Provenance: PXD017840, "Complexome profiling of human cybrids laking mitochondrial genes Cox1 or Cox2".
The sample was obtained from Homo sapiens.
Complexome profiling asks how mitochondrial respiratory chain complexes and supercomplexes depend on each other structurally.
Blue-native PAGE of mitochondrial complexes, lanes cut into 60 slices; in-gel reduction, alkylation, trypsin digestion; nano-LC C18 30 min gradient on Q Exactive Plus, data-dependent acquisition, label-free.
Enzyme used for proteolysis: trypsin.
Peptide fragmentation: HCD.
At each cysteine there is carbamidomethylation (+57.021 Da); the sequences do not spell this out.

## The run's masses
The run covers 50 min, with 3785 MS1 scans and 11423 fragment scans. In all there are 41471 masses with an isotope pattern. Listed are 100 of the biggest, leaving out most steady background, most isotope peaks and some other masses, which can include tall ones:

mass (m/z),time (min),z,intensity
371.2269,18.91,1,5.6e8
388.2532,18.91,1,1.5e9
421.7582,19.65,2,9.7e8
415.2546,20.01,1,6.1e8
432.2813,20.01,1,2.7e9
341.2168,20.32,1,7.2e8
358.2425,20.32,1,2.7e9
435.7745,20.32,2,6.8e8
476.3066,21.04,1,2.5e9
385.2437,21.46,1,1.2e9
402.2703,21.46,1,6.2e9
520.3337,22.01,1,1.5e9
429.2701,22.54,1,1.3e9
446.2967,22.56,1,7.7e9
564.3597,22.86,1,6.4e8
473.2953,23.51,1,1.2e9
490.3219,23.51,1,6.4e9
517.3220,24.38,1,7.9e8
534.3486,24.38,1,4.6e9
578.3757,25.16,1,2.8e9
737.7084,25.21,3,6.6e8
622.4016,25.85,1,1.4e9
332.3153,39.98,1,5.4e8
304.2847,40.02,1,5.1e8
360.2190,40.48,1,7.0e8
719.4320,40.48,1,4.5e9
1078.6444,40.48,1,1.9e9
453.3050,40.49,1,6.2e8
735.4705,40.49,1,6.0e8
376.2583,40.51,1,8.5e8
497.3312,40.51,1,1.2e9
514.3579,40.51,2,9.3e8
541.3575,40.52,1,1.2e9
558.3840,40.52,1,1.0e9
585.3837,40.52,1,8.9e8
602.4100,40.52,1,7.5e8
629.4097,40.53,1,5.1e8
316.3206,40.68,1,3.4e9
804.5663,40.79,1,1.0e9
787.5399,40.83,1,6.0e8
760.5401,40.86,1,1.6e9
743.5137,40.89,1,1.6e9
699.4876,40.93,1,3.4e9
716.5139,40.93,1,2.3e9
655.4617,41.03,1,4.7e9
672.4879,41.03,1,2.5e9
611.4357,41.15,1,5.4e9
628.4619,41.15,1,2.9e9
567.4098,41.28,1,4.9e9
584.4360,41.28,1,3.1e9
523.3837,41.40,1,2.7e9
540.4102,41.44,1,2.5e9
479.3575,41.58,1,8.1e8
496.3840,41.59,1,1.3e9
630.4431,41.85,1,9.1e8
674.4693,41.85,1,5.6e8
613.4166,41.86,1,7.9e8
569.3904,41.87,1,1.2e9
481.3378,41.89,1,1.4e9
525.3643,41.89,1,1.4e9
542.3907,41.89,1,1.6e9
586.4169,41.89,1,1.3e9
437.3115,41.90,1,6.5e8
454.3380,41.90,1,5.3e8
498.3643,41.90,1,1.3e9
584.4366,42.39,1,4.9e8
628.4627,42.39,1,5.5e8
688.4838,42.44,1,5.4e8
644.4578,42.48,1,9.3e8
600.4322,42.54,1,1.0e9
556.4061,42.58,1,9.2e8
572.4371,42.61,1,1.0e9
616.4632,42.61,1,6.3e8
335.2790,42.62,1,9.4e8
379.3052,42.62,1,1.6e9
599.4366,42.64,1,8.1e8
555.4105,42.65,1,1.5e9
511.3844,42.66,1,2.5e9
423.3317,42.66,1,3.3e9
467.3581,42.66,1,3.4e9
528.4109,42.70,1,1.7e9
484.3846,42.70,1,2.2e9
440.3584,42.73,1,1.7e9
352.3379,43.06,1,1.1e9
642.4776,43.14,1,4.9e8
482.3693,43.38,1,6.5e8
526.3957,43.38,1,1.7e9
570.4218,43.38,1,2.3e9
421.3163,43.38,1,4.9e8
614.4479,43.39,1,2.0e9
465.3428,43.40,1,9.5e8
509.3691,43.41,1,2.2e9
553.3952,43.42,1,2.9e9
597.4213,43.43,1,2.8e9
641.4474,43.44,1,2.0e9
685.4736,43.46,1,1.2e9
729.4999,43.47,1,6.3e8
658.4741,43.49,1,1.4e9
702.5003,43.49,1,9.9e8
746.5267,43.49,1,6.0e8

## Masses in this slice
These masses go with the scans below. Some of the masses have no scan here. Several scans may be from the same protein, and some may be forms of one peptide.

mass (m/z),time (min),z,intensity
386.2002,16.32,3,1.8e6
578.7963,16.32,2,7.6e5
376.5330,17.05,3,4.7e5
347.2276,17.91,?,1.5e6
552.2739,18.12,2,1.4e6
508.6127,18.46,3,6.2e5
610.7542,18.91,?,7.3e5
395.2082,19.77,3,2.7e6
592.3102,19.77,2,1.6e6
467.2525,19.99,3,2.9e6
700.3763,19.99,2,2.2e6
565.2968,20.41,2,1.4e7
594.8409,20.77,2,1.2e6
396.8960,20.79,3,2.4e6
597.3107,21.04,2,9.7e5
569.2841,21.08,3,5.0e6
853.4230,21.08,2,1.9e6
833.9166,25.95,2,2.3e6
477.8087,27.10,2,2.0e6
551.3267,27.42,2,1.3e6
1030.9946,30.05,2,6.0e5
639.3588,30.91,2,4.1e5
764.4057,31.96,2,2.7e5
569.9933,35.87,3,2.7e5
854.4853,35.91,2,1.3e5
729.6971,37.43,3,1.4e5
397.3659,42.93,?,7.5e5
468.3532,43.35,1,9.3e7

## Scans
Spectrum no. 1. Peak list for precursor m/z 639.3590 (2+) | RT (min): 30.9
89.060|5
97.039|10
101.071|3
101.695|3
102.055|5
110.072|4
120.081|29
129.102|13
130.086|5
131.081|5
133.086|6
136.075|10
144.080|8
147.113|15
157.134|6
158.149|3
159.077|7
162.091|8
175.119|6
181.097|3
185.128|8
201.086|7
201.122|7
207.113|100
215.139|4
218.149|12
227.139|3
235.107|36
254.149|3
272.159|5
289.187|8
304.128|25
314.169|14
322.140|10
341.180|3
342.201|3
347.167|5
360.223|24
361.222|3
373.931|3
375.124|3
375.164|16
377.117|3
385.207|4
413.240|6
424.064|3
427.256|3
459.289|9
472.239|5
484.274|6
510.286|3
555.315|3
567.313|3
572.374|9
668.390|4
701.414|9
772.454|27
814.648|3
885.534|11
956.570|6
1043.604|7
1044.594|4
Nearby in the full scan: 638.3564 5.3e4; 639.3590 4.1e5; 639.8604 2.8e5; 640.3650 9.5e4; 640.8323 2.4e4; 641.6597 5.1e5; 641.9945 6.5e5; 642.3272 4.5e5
Labelled peaks:
imm. E	102.055
imm. F	120.081
y1-H2O	129.102
y1-NH3	130.086
internal SA-CO	131.081
y1	147.113
internal AL-CO	157.134
internal SA	159.077
internal AL	185.128
internal AE	201.086
y2-NH3	201.122
a2	207.113
y2	218.149
b2	235.107
y3-NH3	272.159
y3	289.187
b3-H2O	304.128
internal LAE	314.169
b3	322.140
internal ELV	342.201
y4	360.223
b4-H2O	375.164
internal ALAE	385.207
internal AELV	413.240
internal LAEL	427.256
y5	459.289
y6	572.374
y7	701.414
y8	772.454
y9	885.534
y10	956.570
y11	1043.604
Call: SFSALAELVAAAK (prob. 99%)
Source protein: Conserved oligomeric Golgi complex subunit 2 (COG2, Q14746)

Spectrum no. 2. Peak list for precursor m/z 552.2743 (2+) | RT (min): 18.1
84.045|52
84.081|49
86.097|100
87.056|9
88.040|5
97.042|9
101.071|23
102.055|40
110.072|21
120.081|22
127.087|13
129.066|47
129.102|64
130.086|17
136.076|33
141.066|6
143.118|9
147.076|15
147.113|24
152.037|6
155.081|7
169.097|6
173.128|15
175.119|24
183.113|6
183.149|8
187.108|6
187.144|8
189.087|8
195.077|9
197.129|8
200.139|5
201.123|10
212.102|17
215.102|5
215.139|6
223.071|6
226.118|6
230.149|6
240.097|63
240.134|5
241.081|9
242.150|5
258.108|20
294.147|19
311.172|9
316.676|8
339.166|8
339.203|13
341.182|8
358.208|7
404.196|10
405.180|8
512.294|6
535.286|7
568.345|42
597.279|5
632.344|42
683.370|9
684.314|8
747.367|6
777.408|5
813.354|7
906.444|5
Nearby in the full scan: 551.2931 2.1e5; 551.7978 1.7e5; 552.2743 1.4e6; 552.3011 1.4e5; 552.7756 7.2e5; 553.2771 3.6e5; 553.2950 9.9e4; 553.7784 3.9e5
Labelled peaks:
imm. E-H2O	84.045
imm. K-NH3	84.081
imm. L/I	86.097
imm. D	88.040
imm. Q	101.071
a1	102.055
y1-H2O	129.102
y1-NH3	130.086
y1	147.113
y2-CH4SO	230.149
b2-H2O	240.097
b2-NH3	241.081
b2	258.108
y2	294.147
y5++	316.676
b3-H2O	339.166
internal PLQ	339.203
y3-CH4SO	358.208
y3-H2O	404.196
y3-NH3	405.180
y4	535.286
y5-CH4SO	568.345
y5	632.344
y6-CH4SO	683.370
y6	747.367
Call: EQVDPLQM(ox)K (prob. 99%)
Source protein: Microtubule-actin cross-linking factor 1, isoforms 1/2/3/4/5 (MACF1, Q9UPN3)

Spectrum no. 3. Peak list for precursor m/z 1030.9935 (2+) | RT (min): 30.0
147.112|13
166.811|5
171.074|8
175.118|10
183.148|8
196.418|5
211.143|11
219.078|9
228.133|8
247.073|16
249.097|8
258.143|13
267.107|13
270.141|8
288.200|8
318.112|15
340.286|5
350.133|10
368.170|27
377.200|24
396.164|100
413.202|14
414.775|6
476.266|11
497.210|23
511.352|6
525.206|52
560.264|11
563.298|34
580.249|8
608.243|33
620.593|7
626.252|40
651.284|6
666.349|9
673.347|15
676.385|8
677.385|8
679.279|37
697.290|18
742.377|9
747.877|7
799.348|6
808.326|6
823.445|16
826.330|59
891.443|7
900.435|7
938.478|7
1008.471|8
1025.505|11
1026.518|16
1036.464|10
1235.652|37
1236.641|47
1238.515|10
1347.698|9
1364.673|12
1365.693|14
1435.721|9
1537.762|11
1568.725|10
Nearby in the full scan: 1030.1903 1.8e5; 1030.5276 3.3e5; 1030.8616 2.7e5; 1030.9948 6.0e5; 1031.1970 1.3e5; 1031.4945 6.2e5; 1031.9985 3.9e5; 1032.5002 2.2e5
Labelled peaks:
y1	147.112
internal PI-CO	183.148
internal PI	211.143
internal HE-H2O	249.097
y2-H2O	258.143
internal HE	267.107
internal SDF	350.133
a3	368.170
y3	377.200
b3	396.164
internal PISD	413.202
y4	476.266
a4	497.210
b4	525.206
internal PISDF	560.264
y5	563.298
b5-H2O	608.243
b5	626.252
internal PISDFL	673.347
y6	676.385
b6-H2O	679.279
b6	697.290
b7-H2O	808.326
y7	823.445
b7	826.330
y8	938.478
y9-NH3	1008.471
y9	1025.505
b9	1036.464
y11	1235.652
b11	1238.515
y12	1364.673
y13	1435.721
Call: (pyro)-QFHETAEPISDFLSVTEK (prob. 99%)
Source protein: Microtubule-actin cross-linking factor 1, isoforms 1/2/3/4/5 (MACF1, Q9UPN3)

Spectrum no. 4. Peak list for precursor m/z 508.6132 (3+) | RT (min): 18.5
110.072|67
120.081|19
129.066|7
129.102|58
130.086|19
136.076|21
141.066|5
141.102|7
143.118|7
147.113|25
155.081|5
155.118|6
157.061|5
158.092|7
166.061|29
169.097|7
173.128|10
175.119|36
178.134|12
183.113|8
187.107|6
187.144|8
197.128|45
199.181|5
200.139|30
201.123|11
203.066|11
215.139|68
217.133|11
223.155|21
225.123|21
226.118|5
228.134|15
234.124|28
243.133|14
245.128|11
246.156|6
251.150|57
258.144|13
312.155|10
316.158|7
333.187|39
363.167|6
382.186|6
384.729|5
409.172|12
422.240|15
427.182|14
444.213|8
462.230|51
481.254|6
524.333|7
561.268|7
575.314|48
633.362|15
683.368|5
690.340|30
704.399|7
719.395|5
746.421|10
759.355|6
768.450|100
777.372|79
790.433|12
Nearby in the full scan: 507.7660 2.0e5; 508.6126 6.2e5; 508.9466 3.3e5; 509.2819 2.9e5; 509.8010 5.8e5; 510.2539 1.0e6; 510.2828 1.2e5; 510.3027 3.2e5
Labelled peaks:
imm. H	110.072
imm. F	120.081
y1-H2O	129.102
y1-NH3	130.086
y1	147.113
b2-NH3	226.118
y2-H2O	258.144
b6-H2O++	333.187
y5	633.362
b6	683.368
y6	704.399
Call: KNIEPTHAPFIEK (prob. 90%)
Source protein: Microtubule-actin cross-linking factor 1, isoforms 1/2/3/4/5 (MACF1, Q9UPN3)

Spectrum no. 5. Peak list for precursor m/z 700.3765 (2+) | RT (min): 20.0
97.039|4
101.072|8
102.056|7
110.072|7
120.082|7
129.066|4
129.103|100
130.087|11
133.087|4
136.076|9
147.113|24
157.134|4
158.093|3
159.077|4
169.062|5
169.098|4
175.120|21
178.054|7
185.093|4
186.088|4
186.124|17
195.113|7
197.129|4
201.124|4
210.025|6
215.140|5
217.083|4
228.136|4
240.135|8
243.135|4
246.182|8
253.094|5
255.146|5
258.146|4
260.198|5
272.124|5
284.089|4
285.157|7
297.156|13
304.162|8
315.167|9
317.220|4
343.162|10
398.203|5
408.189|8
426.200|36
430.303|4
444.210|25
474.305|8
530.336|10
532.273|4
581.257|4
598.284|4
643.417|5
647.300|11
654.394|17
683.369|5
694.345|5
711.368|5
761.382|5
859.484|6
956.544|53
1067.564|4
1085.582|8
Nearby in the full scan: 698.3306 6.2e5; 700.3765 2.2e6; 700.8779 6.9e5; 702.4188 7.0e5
Labelled peaks:
a1	102.056
y1-H2O	129.103
y1-NH3	130.087
y1	147.113
a2	159.077
b2-H2O	169.062
y2	246.182
internal IGN	285.157
b3-H2O	297.156
b3	315.167
b4-H2O	426.200
b4	444.210
y5	530.336
internal PSEIGN	598.284
y6	643.417
y8	859.484
y9	956.544
y10	1085.582
Call: EGKEPSEIGNLVK (prob. 99%)
Source protein: Microtubule-actin cross-linking factor 1, isoforms 1/2/3/4/5 (MACF1, Q9UPN3)

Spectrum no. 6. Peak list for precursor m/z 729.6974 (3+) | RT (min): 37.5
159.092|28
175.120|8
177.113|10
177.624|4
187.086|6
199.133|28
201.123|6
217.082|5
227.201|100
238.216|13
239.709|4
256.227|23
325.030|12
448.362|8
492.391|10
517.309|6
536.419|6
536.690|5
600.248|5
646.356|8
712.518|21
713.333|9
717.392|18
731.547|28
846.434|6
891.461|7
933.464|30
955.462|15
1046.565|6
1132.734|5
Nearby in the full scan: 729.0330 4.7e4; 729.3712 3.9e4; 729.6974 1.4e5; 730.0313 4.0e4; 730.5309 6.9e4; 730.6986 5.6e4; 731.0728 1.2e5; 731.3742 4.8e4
Labelled peaks:
imm. W	159.092
y1	175.120
b2	217.082
y4	517.309
b5	600.248
y5	646.356
b6	713.333
y6	717.392
y7	846.434
b8-CH4SO	891.461
y8	933.464
b8	955.462
y9	1046.565
Call: DTVHM(ox)LLEWLSEAEQTLR (prob. 99%)
Source protein: Microtubule-actin cross-linking factor 1, isoforms 1/2/3/4/5 (MACF1, Q9UPN3)

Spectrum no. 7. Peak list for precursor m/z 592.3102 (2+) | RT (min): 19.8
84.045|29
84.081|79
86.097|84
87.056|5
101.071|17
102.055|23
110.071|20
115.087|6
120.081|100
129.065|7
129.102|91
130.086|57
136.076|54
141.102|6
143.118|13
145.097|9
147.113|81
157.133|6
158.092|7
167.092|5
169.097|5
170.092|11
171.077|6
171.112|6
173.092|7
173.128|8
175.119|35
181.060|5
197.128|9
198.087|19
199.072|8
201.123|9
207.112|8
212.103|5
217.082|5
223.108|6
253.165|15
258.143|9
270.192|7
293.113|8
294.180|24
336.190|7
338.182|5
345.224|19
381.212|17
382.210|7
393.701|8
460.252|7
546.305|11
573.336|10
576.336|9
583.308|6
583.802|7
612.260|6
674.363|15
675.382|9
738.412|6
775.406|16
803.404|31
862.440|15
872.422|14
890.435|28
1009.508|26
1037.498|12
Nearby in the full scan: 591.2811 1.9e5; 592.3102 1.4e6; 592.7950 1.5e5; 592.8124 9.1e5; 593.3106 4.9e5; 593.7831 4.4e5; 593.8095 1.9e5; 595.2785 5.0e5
Labelled peaks:
imm. E-H2O	84.045
imm. K-NH3	84.081
imm. L/I	86.097
imm. Q	101.071
imm. E	102.055
imm. F	120.081
y1-H2O	129.102
y1-NH3	130.086
y1	147.113
internal ES-H2O	199.072
internal ES	217.082
b2-NH3	253.165
b2	270.192
y2	294.180
y3	381.212
b3-NH3	382.210
b4	546.305
prec-H2O++	583.308
b5	674.363
a6	775.406
b6	803.404
a7	862.440
b7-H2O	872.422
b7	890.435
a8	1009.508
b8	1037.498
Call: LREFQESFK (prob. 99%)
Source protein: Microtubule-actin cross-linking factor 1, isoforms 1/2/3/4/5 (MACF1, Q9UPN3)

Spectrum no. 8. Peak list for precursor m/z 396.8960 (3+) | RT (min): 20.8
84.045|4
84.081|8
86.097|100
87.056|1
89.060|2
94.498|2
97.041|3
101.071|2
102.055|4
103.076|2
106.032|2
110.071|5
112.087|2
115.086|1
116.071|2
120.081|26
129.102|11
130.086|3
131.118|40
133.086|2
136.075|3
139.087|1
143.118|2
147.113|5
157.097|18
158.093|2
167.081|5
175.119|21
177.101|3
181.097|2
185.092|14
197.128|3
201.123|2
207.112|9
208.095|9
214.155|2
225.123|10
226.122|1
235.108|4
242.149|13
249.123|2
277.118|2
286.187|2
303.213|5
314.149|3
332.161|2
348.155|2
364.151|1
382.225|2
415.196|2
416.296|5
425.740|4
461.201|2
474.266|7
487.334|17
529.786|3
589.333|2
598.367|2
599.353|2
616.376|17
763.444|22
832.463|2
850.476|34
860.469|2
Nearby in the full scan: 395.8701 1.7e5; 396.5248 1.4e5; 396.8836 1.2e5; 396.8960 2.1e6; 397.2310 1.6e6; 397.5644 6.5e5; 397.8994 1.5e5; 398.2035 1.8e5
Labelled peaks:
imm. E-H2O	84.045
imm. K-NH3	84.081
imm. L/I	86.097
imm. Q	101.071
imm. E	102.055
imm. R-NH3	112.087
imm. F	120.081
internal PS-CO	157.097
y1-NH3	158.093
internal PS-H2O	167.081
y1	175.119
internal PS	185.092
internal SF-CO	207.112
a2	214.155
b2-NH3	225.123
internal SF	235.108
b2	242.149
internal FE-CO	249.123
internal FE	277.118
y2-NH3	286.187
y2	303.213
internal PSF-H2O	314.149
internal PSF	332.161
internal FEA	348.155
internal SFE	364.151
y6++	382.225
y3	416.296
y7++	425.740
internal PSFE	461.201
y8++	474.266
y4	487.334
y9-NH3++	529.786
y5-H2O	598.367
y5-NH3	599.353
y5	616.376
y6	763.444
y7-H2O	832.463
y7	850.476
Call: LQPSFEALKR (prob. 99%)
Source protein: Microtubule-actin cross-linking factor 1, isoforms 1/2/3/4/5 (MACF1, Q9UPN3)

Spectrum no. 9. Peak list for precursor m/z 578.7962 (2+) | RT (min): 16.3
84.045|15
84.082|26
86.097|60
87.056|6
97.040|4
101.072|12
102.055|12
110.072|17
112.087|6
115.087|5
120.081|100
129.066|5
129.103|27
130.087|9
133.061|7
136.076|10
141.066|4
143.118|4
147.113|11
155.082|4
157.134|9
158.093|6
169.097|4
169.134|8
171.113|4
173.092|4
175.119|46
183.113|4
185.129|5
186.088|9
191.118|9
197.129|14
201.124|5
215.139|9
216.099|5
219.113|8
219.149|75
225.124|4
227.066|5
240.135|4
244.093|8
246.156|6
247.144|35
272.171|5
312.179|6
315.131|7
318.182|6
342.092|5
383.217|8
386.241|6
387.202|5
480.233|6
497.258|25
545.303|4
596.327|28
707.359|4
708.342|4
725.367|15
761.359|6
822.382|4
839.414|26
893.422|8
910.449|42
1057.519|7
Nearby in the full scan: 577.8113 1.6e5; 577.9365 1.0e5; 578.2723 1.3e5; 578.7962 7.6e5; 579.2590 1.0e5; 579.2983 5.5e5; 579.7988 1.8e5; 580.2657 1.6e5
Labelled peaks:
imm. E-H2O	84.045
imm. N	87.056
imm. E	102.055
imm. H	110.072
imm. R-NH3	112.087
imm. F	120.081
y1-NH3	158.093
y1	175.119
internal AN	186.088
internal FA-CO	191.118
internal NE-CO	216.099
internal FA	219.113
a2	219.149
internal NE	244.093
b2	247.144
y2	312.179
internal ANE	315.131
b3	318.182
y3	383.217
y4-NH3	480.233
y4	497.258
y5	596.327
y6-H2O	707.359
y6-NH3	708.342
y6	725.367
y7-NH3	822.382
y7	839.414
y8-NH3	893.422
y8	910.449
y9	1057.519
Call: VFANEVNAHR (prob. 99%)
Source protein: Microtubule-actin cross-linking factor 1, isoforms 1/2/3/4/5 (MACF1, Q9UPN3)

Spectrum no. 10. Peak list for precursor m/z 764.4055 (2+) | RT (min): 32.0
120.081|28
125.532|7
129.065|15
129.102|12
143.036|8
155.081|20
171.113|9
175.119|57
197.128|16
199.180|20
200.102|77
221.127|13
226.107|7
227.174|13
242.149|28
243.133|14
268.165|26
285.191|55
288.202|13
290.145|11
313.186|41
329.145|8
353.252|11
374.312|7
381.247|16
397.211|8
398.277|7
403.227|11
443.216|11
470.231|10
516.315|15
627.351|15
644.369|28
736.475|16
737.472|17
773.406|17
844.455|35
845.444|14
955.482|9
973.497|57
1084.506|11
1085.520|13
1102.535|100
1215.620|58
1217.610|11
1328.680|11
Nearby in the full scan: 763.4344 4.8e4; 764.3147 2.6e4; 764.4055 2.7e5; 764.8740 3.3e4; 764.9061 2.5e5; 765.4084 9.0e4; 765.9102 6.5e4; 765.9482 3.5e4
Labelled peaks: none
Call: unassigned

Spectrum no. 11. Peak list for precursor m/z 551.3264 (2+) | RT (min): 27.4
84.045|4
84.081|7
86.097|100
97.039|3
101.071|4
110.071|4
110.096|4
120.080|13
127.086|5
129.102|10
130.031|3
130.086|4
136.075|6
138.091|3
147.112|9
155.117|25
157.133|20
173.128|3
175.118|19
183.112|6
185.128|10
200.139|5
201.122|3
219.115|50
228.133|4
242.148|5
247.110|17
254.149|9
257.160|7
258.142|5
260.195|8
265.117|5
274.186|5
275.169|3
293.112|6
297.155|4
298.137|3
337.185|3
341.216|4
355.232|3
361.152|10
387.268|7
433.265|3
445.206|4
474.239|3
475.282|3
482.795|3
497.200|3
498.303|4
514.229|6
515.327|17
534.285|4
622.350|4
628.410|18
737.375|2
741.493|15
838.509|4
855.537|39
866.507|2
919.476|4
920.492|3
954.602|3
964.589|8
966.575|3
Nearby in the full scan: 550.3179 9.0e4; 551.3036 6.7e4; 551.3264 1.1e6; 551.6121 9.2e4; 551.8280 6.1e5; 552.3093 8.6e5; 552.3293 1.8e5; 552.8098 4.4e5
Labelled peaks:
imm. Q-NH3	84.045
imm. L/I	86.097
imm. Q	101.071
y1	175.118
b2-CH4SO	183.112
internal NL-CO	200.139
a2	219.115
internal NL	228.133
internal LQ	242.148
b2	247.110
y2-NH3	257.160
y2	274.186
b3-CH4SO	297.155
internal NLL	341.216
internal LLQ	355.232
b3	361.152
y3	387.268
b4	474.239
y4-NH3	498.303
y4	515.327
y5	628.410
y6	741.493
y7-NH3	838.509
y7	855.537
y8	954.602
Call: M(ox)VNLLQIVR (prob. 99%)
Source protein: NADH dehydrogenase [ubiquinone] 1 beta subcomplex subunit 1 (NDUFB1, O75438)

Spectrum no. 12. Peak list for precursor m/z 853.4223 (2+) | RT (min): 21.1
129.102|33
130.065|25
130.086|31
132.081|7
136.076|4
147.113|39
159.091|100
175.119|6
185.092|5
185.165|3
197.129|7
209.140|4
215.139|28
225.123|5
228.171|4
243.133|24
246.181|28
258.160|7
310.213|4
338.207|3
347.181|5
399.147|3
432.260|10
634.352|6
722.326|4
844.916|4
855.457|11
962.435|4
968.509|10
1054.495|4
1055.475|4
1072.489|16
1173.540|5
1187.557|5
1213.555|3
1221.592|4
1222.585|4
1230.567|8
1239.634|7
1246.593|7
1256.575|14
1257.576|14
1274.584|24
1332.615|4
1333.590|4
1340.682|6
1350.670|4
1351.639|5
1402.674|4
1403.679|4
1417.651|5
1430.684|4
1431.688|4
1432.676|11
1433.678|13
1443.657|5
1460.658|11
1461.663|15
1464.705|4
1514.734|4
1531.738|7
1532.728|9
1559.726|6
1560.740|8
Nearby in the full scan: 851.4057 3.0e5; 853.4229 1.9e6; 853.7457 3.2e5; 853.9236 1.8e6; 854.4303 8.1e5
Labelled peaks:
y1-H2O	129.102
y1-NH3	130.086
y1	147.113
imm. W	159.091
a2	215.139
b2-H2O	225.123
y2-H2O	228.171
b2	243.133
y2	246.181
b3-H2O	338.207
y3	432.260
y5	634.352
b12-NH3++	722.326
prec-NH3++	844.916
b9-NH3	1055.475
b9	1072.489
b10	1173.540
y10	1221.592
y10 M+1	1222.585
a11	1246.593
b11-H2O	1256.575
b11-H2O M+1	1257.576
b11	1274.584
y11-H2O	1332.615
y11-NH3	1333.590
a12	1432.676
a12 M+1	1433.678
b12	1460.658
b12 M+1	1461.663
a13	1531.738
b13	1559.726
b13 M+1	1560.740
Call: ELIENSRDDTTWVK (prob. 99%)
Source protein: Microtubule-actin cross-linking factor 1, isoforms 1/2/3/4/5 (MACF1, Q9UPN3)

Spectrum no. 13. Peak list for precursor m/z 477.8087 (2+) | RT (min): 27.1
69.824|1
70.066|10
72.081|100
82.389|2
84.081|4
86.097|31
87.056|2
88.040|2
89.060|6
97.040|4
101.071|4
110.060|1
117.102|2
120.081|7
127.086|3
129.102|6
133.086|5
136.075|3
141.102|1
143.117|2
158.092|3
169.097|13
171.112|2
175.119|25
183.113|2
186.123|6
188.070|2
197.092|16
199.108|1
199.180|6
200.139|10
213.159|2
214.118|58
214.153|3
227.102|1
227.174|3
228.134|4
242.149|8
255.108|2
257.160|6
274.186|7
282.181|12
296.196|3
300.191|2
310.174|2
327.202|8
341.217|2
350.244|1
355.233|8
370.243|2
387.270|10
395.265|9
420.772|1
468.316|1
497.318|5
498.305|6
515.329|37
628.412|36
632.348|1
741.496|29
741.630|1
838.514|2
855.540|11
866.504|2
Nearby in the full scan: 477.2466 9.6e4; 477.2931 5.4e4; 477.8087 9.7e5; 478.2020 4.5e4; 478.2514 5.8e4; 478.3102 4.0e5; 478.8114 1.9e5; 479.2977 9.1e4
Compared with scan 11, this peptide measures about 147.04 Da lighter. The peaks in common include scan 11's y1, y2, y3, y4, y5, y6 and y7. Shifted by that mass: that scan's b3 to 214.118 (b2 here), b4 to 327.202 (b3 here).
Labelled peaks:
imm. V	72.081
imm. L/I	86.097
imm. N	87.056
imm. Q	101.071
y1-NH3	158.092
y1	175.119
a2	186.123
b2-NH3	197.092
internal LL-CO	199.180
internal NL-CO	200.139
internal IV	213.159
b2	214.118
internal LQ-CO	214.153
internal LL	227.174
internal NL	228.134
internal LQ	242.149
y2-NH3	257.160
y2	274.186
b3-NH3	310.174
b3	327.202
internal NLL	341.217
internal LLQ	355.233
y3-NH3	370.243
y3	387.270
internal LLQI	468.316
y4-H2O	497.318
y4-NH3	498.305
y4	515.329
y5	628.412
y6	741.496
y7-NH3	838.514
y7	855.540
Call: VNLLQIVR (prob. 99%)
Source protein: NADH dehydrogenase [ubiquinone] 1 beta subcomplex subunit 1 (NDUFB1, O75438)

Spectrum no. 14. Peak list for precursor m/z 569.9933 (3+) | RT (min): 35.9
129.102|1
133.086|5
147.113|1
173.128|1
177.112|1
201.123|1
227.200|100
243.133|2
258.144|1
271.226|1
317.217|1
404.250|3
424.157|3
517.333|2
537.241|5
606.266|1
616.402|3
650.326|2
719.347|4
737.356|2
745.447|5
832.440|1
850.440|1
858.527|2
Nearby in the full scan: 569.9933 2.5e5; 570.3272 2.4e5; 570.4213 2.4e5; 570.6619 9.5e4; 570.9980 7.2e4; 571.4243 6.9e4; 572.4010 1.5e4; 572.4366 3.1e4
Labelled peaks:
y1-H2O	129.102
y1	147.113
internal LSG	258.144
y3	317.217
y4	404.250
b4	424.157
y5	517.333
b5	537.241
y6	616.402
b6	650.326
b7-H2O	719.347
b7	737.356
y7	745.447
b8	850.440
y8	858.527
Call: DGHNLISLLEVLSGIK (prob. 99%)
Source protein: Microtubule-actin cross-linking factor 1, isoforms 1/2/3/4/5 (MACF1, Q9UPN3)

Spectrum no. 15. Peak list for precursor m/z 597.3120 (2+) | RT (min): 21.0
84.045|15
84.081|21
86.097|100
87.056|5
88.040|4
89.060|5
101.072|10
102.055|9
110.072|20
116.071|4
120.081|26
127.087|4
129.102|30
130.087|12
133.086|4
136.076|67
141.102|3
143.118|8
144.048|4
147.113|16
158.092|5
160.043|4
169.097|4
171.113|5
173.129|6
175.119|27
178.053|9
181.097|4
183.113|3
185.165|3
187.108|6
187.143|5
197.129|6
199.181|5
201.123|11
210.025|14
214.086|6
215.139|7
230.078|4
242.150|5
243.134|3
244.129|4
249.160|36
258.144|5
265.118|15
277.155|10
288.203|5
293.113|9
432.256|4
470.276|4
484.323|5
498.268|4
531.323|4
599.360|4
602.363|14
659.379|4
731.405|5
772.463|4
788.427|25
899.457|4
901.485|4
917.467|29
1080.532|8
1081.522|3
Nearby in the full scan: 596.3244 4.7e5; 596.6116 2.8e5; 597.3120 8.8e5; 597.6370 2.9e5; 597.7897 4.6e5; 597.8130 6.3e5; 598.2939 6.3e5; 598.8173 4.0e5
Labelled peaks:
imm. E-H2O	84.045
imm. L/I	86.097
imm. E	102.055
imm. Y	136.076
internal GL-CO	143.118
y1-NH3	158.092
internal GL	171.113
y1	175.119
a2	249.160
internal SGL	258.144
internal YE-CO	265.118
b2	277.155
y2	288.203
internal YE	293.113
y6	602.363
y7	731.405
y8	788.427
y9-H2O	899.457
y9	917.467
y10	1080.532
Call: IYEGEGSGLIR (prob. 99%)
Source protein: NADH-ubiquinone oxidoreductase chain 6 (MT-ND6, P03923)

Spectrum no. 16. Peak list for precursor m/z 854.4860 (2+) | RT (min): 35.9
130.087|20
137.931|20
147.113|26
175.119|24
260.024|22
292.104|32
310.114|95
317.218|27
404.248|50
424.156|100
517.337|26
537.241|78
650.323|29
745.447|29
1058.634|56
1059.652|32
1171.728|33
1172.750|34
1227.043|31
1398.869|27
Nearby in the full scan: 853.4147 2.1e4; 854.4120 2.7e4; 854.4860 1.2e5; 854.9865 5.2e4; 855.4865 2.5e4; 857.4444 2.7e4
Same neutral mass as scan 14, in a different charge state and at about the same time. Shared peaks include that scan's b4, b5, b6, y1, y3, y4, y5 and y7.
Labelled peaks:
y1-NH3	130.087
y1	147.113
b3-H2O	292.104
b3	310.114
y3	317.218
y4	404.248
b4	424.156
y5	517.337
b5	537.241
b6	650.323
y7	745.447
y10	1058.634
y11	1171.728
y13	1398.869
Call: DGHNLISLLEVLSGIK (prob. 99%)
Source protein: Microtubule-actin cross-linking factor 1, isoforms 1/2/3/4/5 (MACF1, Q9UPN3)

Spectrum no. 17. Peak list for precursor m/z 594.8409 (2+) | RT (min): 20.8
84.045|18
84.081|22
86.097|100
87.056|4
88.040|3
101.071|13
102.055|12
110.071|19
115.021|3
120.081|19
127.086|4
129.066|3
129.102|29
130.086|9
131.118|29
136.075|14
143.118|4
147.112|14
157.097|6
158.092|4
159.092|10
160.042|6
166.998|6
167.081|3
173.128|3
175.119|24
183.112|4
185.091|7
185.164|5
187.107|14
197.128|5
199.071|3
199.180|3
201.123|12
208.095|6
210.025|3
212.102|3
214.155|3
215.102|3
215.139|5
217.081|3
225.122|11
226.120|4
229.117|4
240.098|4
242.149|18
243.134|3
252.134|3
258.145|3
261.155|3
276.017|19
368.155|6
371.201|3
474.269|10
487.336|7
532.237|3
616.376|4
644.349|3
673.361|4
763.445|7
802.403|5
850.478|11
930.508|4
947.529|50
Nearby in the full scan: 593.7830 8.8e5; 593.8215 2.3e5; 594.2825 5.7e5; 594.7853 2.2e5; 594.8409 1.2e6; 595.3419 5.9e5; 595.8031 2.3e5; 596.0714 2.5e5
Same neutral mass as scan 8, at another charge and at about the same time. The peaks in common include scan 8's b2, y1, y4, y5, y6, y7 and y8++.
Labelled peaks:
imm. E-H2O	84.045
imm. K-NH3	84.081
imm. L/I	86.097
imm. Q	101.071
imm. E	102.055
imm. F	120.081
internal PS-CO	157.097
y1-NH3	158.092
internal PS-H2O	167.081
y1	175.119
internal PS	185.091
a2	214.155
b2-NH3	225.122
internal QP	226.120
b2	242.149
y8++	474.269
y4	487.336
internal PSFEA	532.237
y5	616.376
y6	763.445
y7	850.478
y8-NH3	930.508
y8	947.529
Call: LQPSFEALKR (prob. 99%)
Source protein: Microtubule-actin cross-linking factor 1, isoforms 1/2/3/4/5 (MACF1, Q9UPN3)

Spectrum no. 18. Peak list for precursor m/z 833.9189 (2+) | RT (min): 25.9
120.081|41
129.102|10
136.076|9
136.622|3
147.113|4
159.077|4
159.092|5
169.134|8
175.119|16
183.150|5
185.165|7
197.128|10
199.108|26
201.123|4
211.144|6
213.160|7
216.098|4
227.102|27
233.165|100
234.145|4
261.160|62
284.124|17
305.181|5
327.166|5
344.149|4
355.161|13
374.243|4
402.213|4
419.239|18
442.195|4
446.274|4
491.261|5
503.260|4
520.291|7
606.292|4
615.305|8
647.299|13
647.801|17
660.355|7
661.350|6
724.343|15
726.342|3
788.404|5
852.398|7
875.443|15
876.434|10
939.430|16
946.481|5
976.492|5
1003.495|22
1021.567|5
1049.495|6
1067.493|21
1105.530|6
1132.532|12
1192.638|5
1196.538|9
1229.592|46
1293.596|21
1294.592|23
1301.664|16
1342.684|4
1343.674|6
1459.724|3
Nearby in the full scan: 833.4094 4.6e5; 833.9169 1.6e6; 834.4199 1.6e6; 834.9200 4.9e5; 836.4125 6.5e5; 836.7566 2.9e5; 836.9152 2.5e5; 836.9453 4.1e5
Labelled peaks:
imm. F	120.081
internal AS	159.077
y1	175.119
internal LP-CO	183.150
internal TP	199.108
internal LP	211.144
internal SQ	216.098
internal PE	227.102
a2	233.165
b2	261.160
internal PEG	284.124
internal PEGA	355.161
b3	374.243
y3-NH3	402.213
y3	419.239
internal PEGAS	442.195
y4-NH3	503.260
y4	520.291
y12++	647.299
y12++ M+1	647.801
y6	724.343
y7-CH4SO	788.404
y7	852.398
y8-CH4SO	875.443
y8	939.430
y10-CH4SO	1003.495
y10-H2O	1049.495
y10	1067.493
y11-CH4SO	1132.532
y11	1196.538
y12-CH4SO	1229.592
y12	1293.596
y12 M+1	1294.592
Call: FILPEGASQGM(ox)TPFR (prob. 99%)
Source protein: Microtubule-actin cross-linking factor 1, isoforms 1/2/3/4/5 (MACF1, Q9UPN3)

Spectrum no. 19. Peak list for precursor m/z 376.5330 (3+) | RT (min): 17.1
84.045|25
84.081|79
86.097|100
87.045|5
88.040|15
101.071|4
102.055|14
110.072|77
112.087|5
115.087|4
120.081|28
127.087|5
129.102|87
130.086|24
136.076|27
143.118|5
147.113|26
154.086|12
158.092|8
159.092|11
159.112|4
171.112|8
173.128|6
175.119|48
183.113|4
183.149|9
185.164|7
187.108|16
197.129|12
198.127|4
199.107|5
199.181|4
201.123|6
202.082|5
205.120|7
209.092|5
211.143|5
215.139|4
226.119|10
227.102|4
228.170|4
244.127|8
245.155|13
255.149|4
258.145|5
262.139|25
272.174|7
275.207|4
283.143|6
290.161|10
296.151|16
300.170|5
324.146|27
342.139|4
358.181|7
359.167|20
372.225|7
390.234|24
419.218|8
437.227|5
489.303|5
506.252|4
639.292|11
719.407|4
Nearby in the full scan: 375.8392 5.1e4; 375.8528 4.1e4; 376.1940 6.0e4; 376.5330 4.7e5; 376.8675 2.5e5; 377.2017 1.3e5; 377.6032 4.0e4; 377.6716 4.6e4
Labelled peaks:
imm. K-NH3	84.081
imm. L/I	86.097
imm. D	88.040
imm. H	110.072
y1-H2O	129.102
y1-NH3	130.086
y1	147.113
imm. W	159.092
internal LS-CO	173.128
internal LS-H2O	183.113
y3-NH3++	187.108
internal LS	201.123
internal VK	228.170
y2-H2O	244.127
y4++	245.155
y2	262.139
internal WL-CO	272.174
a2	296.151
internal WL	300.170
b2	324.146
y3-H2O	372.225
y3	390.234
b3-H2O	419.218
b3	437.227
y4	489.303
b4-H2O	506.252
b5	639.292
Call: HWLSDVKDK (prob. 99%)
Source protein: Microtubule-actin cross-linking factor 1, isoforms 1/2/3/4/5 (MACF1, Q9UPN3)

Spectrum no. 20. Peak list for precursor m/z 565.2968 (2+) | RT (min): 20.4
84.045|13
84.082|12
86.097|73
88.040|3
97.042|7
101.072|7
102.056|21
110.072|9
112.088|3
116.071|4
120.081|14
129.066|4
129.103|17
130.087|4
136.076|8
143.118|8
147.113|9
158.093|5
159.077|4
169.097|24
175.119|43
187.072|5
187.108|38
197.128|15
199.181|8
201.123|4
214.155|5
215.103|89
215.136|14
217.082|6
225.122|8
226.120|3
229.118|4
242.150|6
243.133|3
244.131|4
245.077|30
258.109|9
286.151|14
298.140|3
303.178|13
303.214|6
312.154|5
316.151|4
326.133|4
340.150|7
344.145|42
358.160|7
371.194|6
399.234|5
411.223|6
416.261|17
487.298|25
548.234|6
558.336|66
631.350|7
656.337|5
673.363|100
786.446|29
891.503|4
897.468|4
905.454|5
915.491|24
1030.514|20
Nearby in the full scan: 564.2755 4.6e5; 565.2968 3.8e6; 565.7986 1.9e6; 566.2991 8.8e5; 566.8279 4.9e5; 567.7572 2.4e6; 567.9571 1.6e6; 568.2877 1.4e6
Labelled peaks:
imm. E-H2O	84.045
imm. L/I	86.097
imm. D	88.040
imm. Q	101.072
imm. E	102.056
imm. R-NH3	112.088
y1-NH3	158.093
internal DA-CO	159.077
y1	175.119
internal DA	187.072
a2	187.108
internal ID-CO	201.123
internal IQ-CO	214.155
b2	215.103
internal DE-CO	217.082
internal EI-H2O	225.122
internal ID	229.118
internal IQ	242.150
internal EI	243.133
internal DE	245.077
internal DAA	258.109
y2-NH3	286.151
y2	303.178
a3	316.151
b3-H2O	326.133
internal DEI-H2O	340.150
b3	344.145
internal DEI	358.160
internal IDAA	371.194
y3-NH3	399.234
y3	416.261
y4	487.298
y5	558.336
y6-NH3	656.337
y6	673.363
y7	786.446
y8	915.491
y9	1030.514
Call: VDEIDAAIQR (prob. 99%)
Source protein: Microtubule-actin cross-linking factor 1, isoforms 1/2/3/4/5 (MACF1, Q9UPN3)

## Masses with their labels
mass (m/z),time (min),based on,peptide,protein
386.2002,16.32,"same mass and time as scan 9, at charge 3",VFANEVNAHR,MACF1
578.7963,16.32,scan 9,VFANEVNAHR,MACF1
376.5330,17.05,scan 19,HWLSDVKDK,MACF1
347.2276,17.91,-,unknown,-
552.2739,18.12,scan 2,EQVDPLQM(ox)K,MACF1
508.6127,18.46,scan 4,KNIEPTHAPFIEK,MACF1
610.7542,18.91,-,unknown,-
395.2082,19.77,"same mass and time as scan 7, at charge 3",LREFQESFK,MACF1
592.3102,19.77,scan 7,LREFQESFK,MACF1
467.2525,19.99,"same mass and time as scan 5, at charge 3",EGKEPSEIGNLVK,MACF1
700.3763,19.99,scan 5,EGKEPSEIGNLVK,MACF1
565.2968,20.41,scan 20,VDEIDAAIQR,MACF1
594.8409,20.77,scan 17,LQPSFEALKR,MACF1
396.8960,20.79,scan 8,LQPSFEALKR,MACF1
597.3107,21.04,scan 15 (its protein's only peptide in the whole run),IYEGEGSGLIR,MT-ND6 (rests on one peptide)
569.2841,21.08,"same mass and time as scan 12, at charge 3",ELIENSRDDTTWVK,MACF1
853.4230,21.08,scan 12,ELIENSRDDTTWVK,MACF1
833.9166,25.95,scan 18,FILPEGASQGM(ox)TPFR,MACF1
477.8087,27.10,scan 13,VNLLQIVR,NDUFB1
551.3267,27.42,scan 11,M(ox)VNLLQIVR,NDUFB1
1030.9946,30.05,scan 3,(pyro)-QFHETAEPISDFLSVTEK,MACF1
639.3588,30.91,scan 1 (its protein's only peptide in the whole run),SFSALAELVAAAK,COG2 (rests on one peptide)
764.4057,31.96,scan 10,unknown,-
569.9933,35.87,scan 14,DGHNLISLLEVLSGIK,MACF1
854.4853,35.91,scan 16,DGHNLISLLEVLSGIK,MACF1
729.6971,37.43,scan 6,DTVHM(ox)LLEWLSEAEQTLR,MACF1
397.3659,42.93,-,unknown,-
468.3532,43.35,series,"probably a PEG-type polymer or detergent, in a series 44.026 Da apart in neutral mass",-

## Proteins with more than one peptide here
- Scans 2, 3, 4, 5, 6, 7, 8, 9, 12, 14, 16, 17, 18, 19 and 20: 13 peptides of Microtubule-actin cross-linking factor 1, isoforms 1/2/3/4/5 (MACF1, Q9UPN3). These scans cover residues 108-123, 1202-1210, 3958-3970, 5017-5025, 5282-5290, 5457-5474, 5663-5672, 5944-5953, 6487-6496, 6727-6740, 6776-6793, 6947-6959 and 7202-7216 of its 7388 residues.
- Scans 11 and 13: 2 peptides of NADH dehydrogenase [ubiquinone] 1 beta subcomplex subunit 1 (NDUFB1, O75438). These scans cover residues 1-9 of its 58 residues.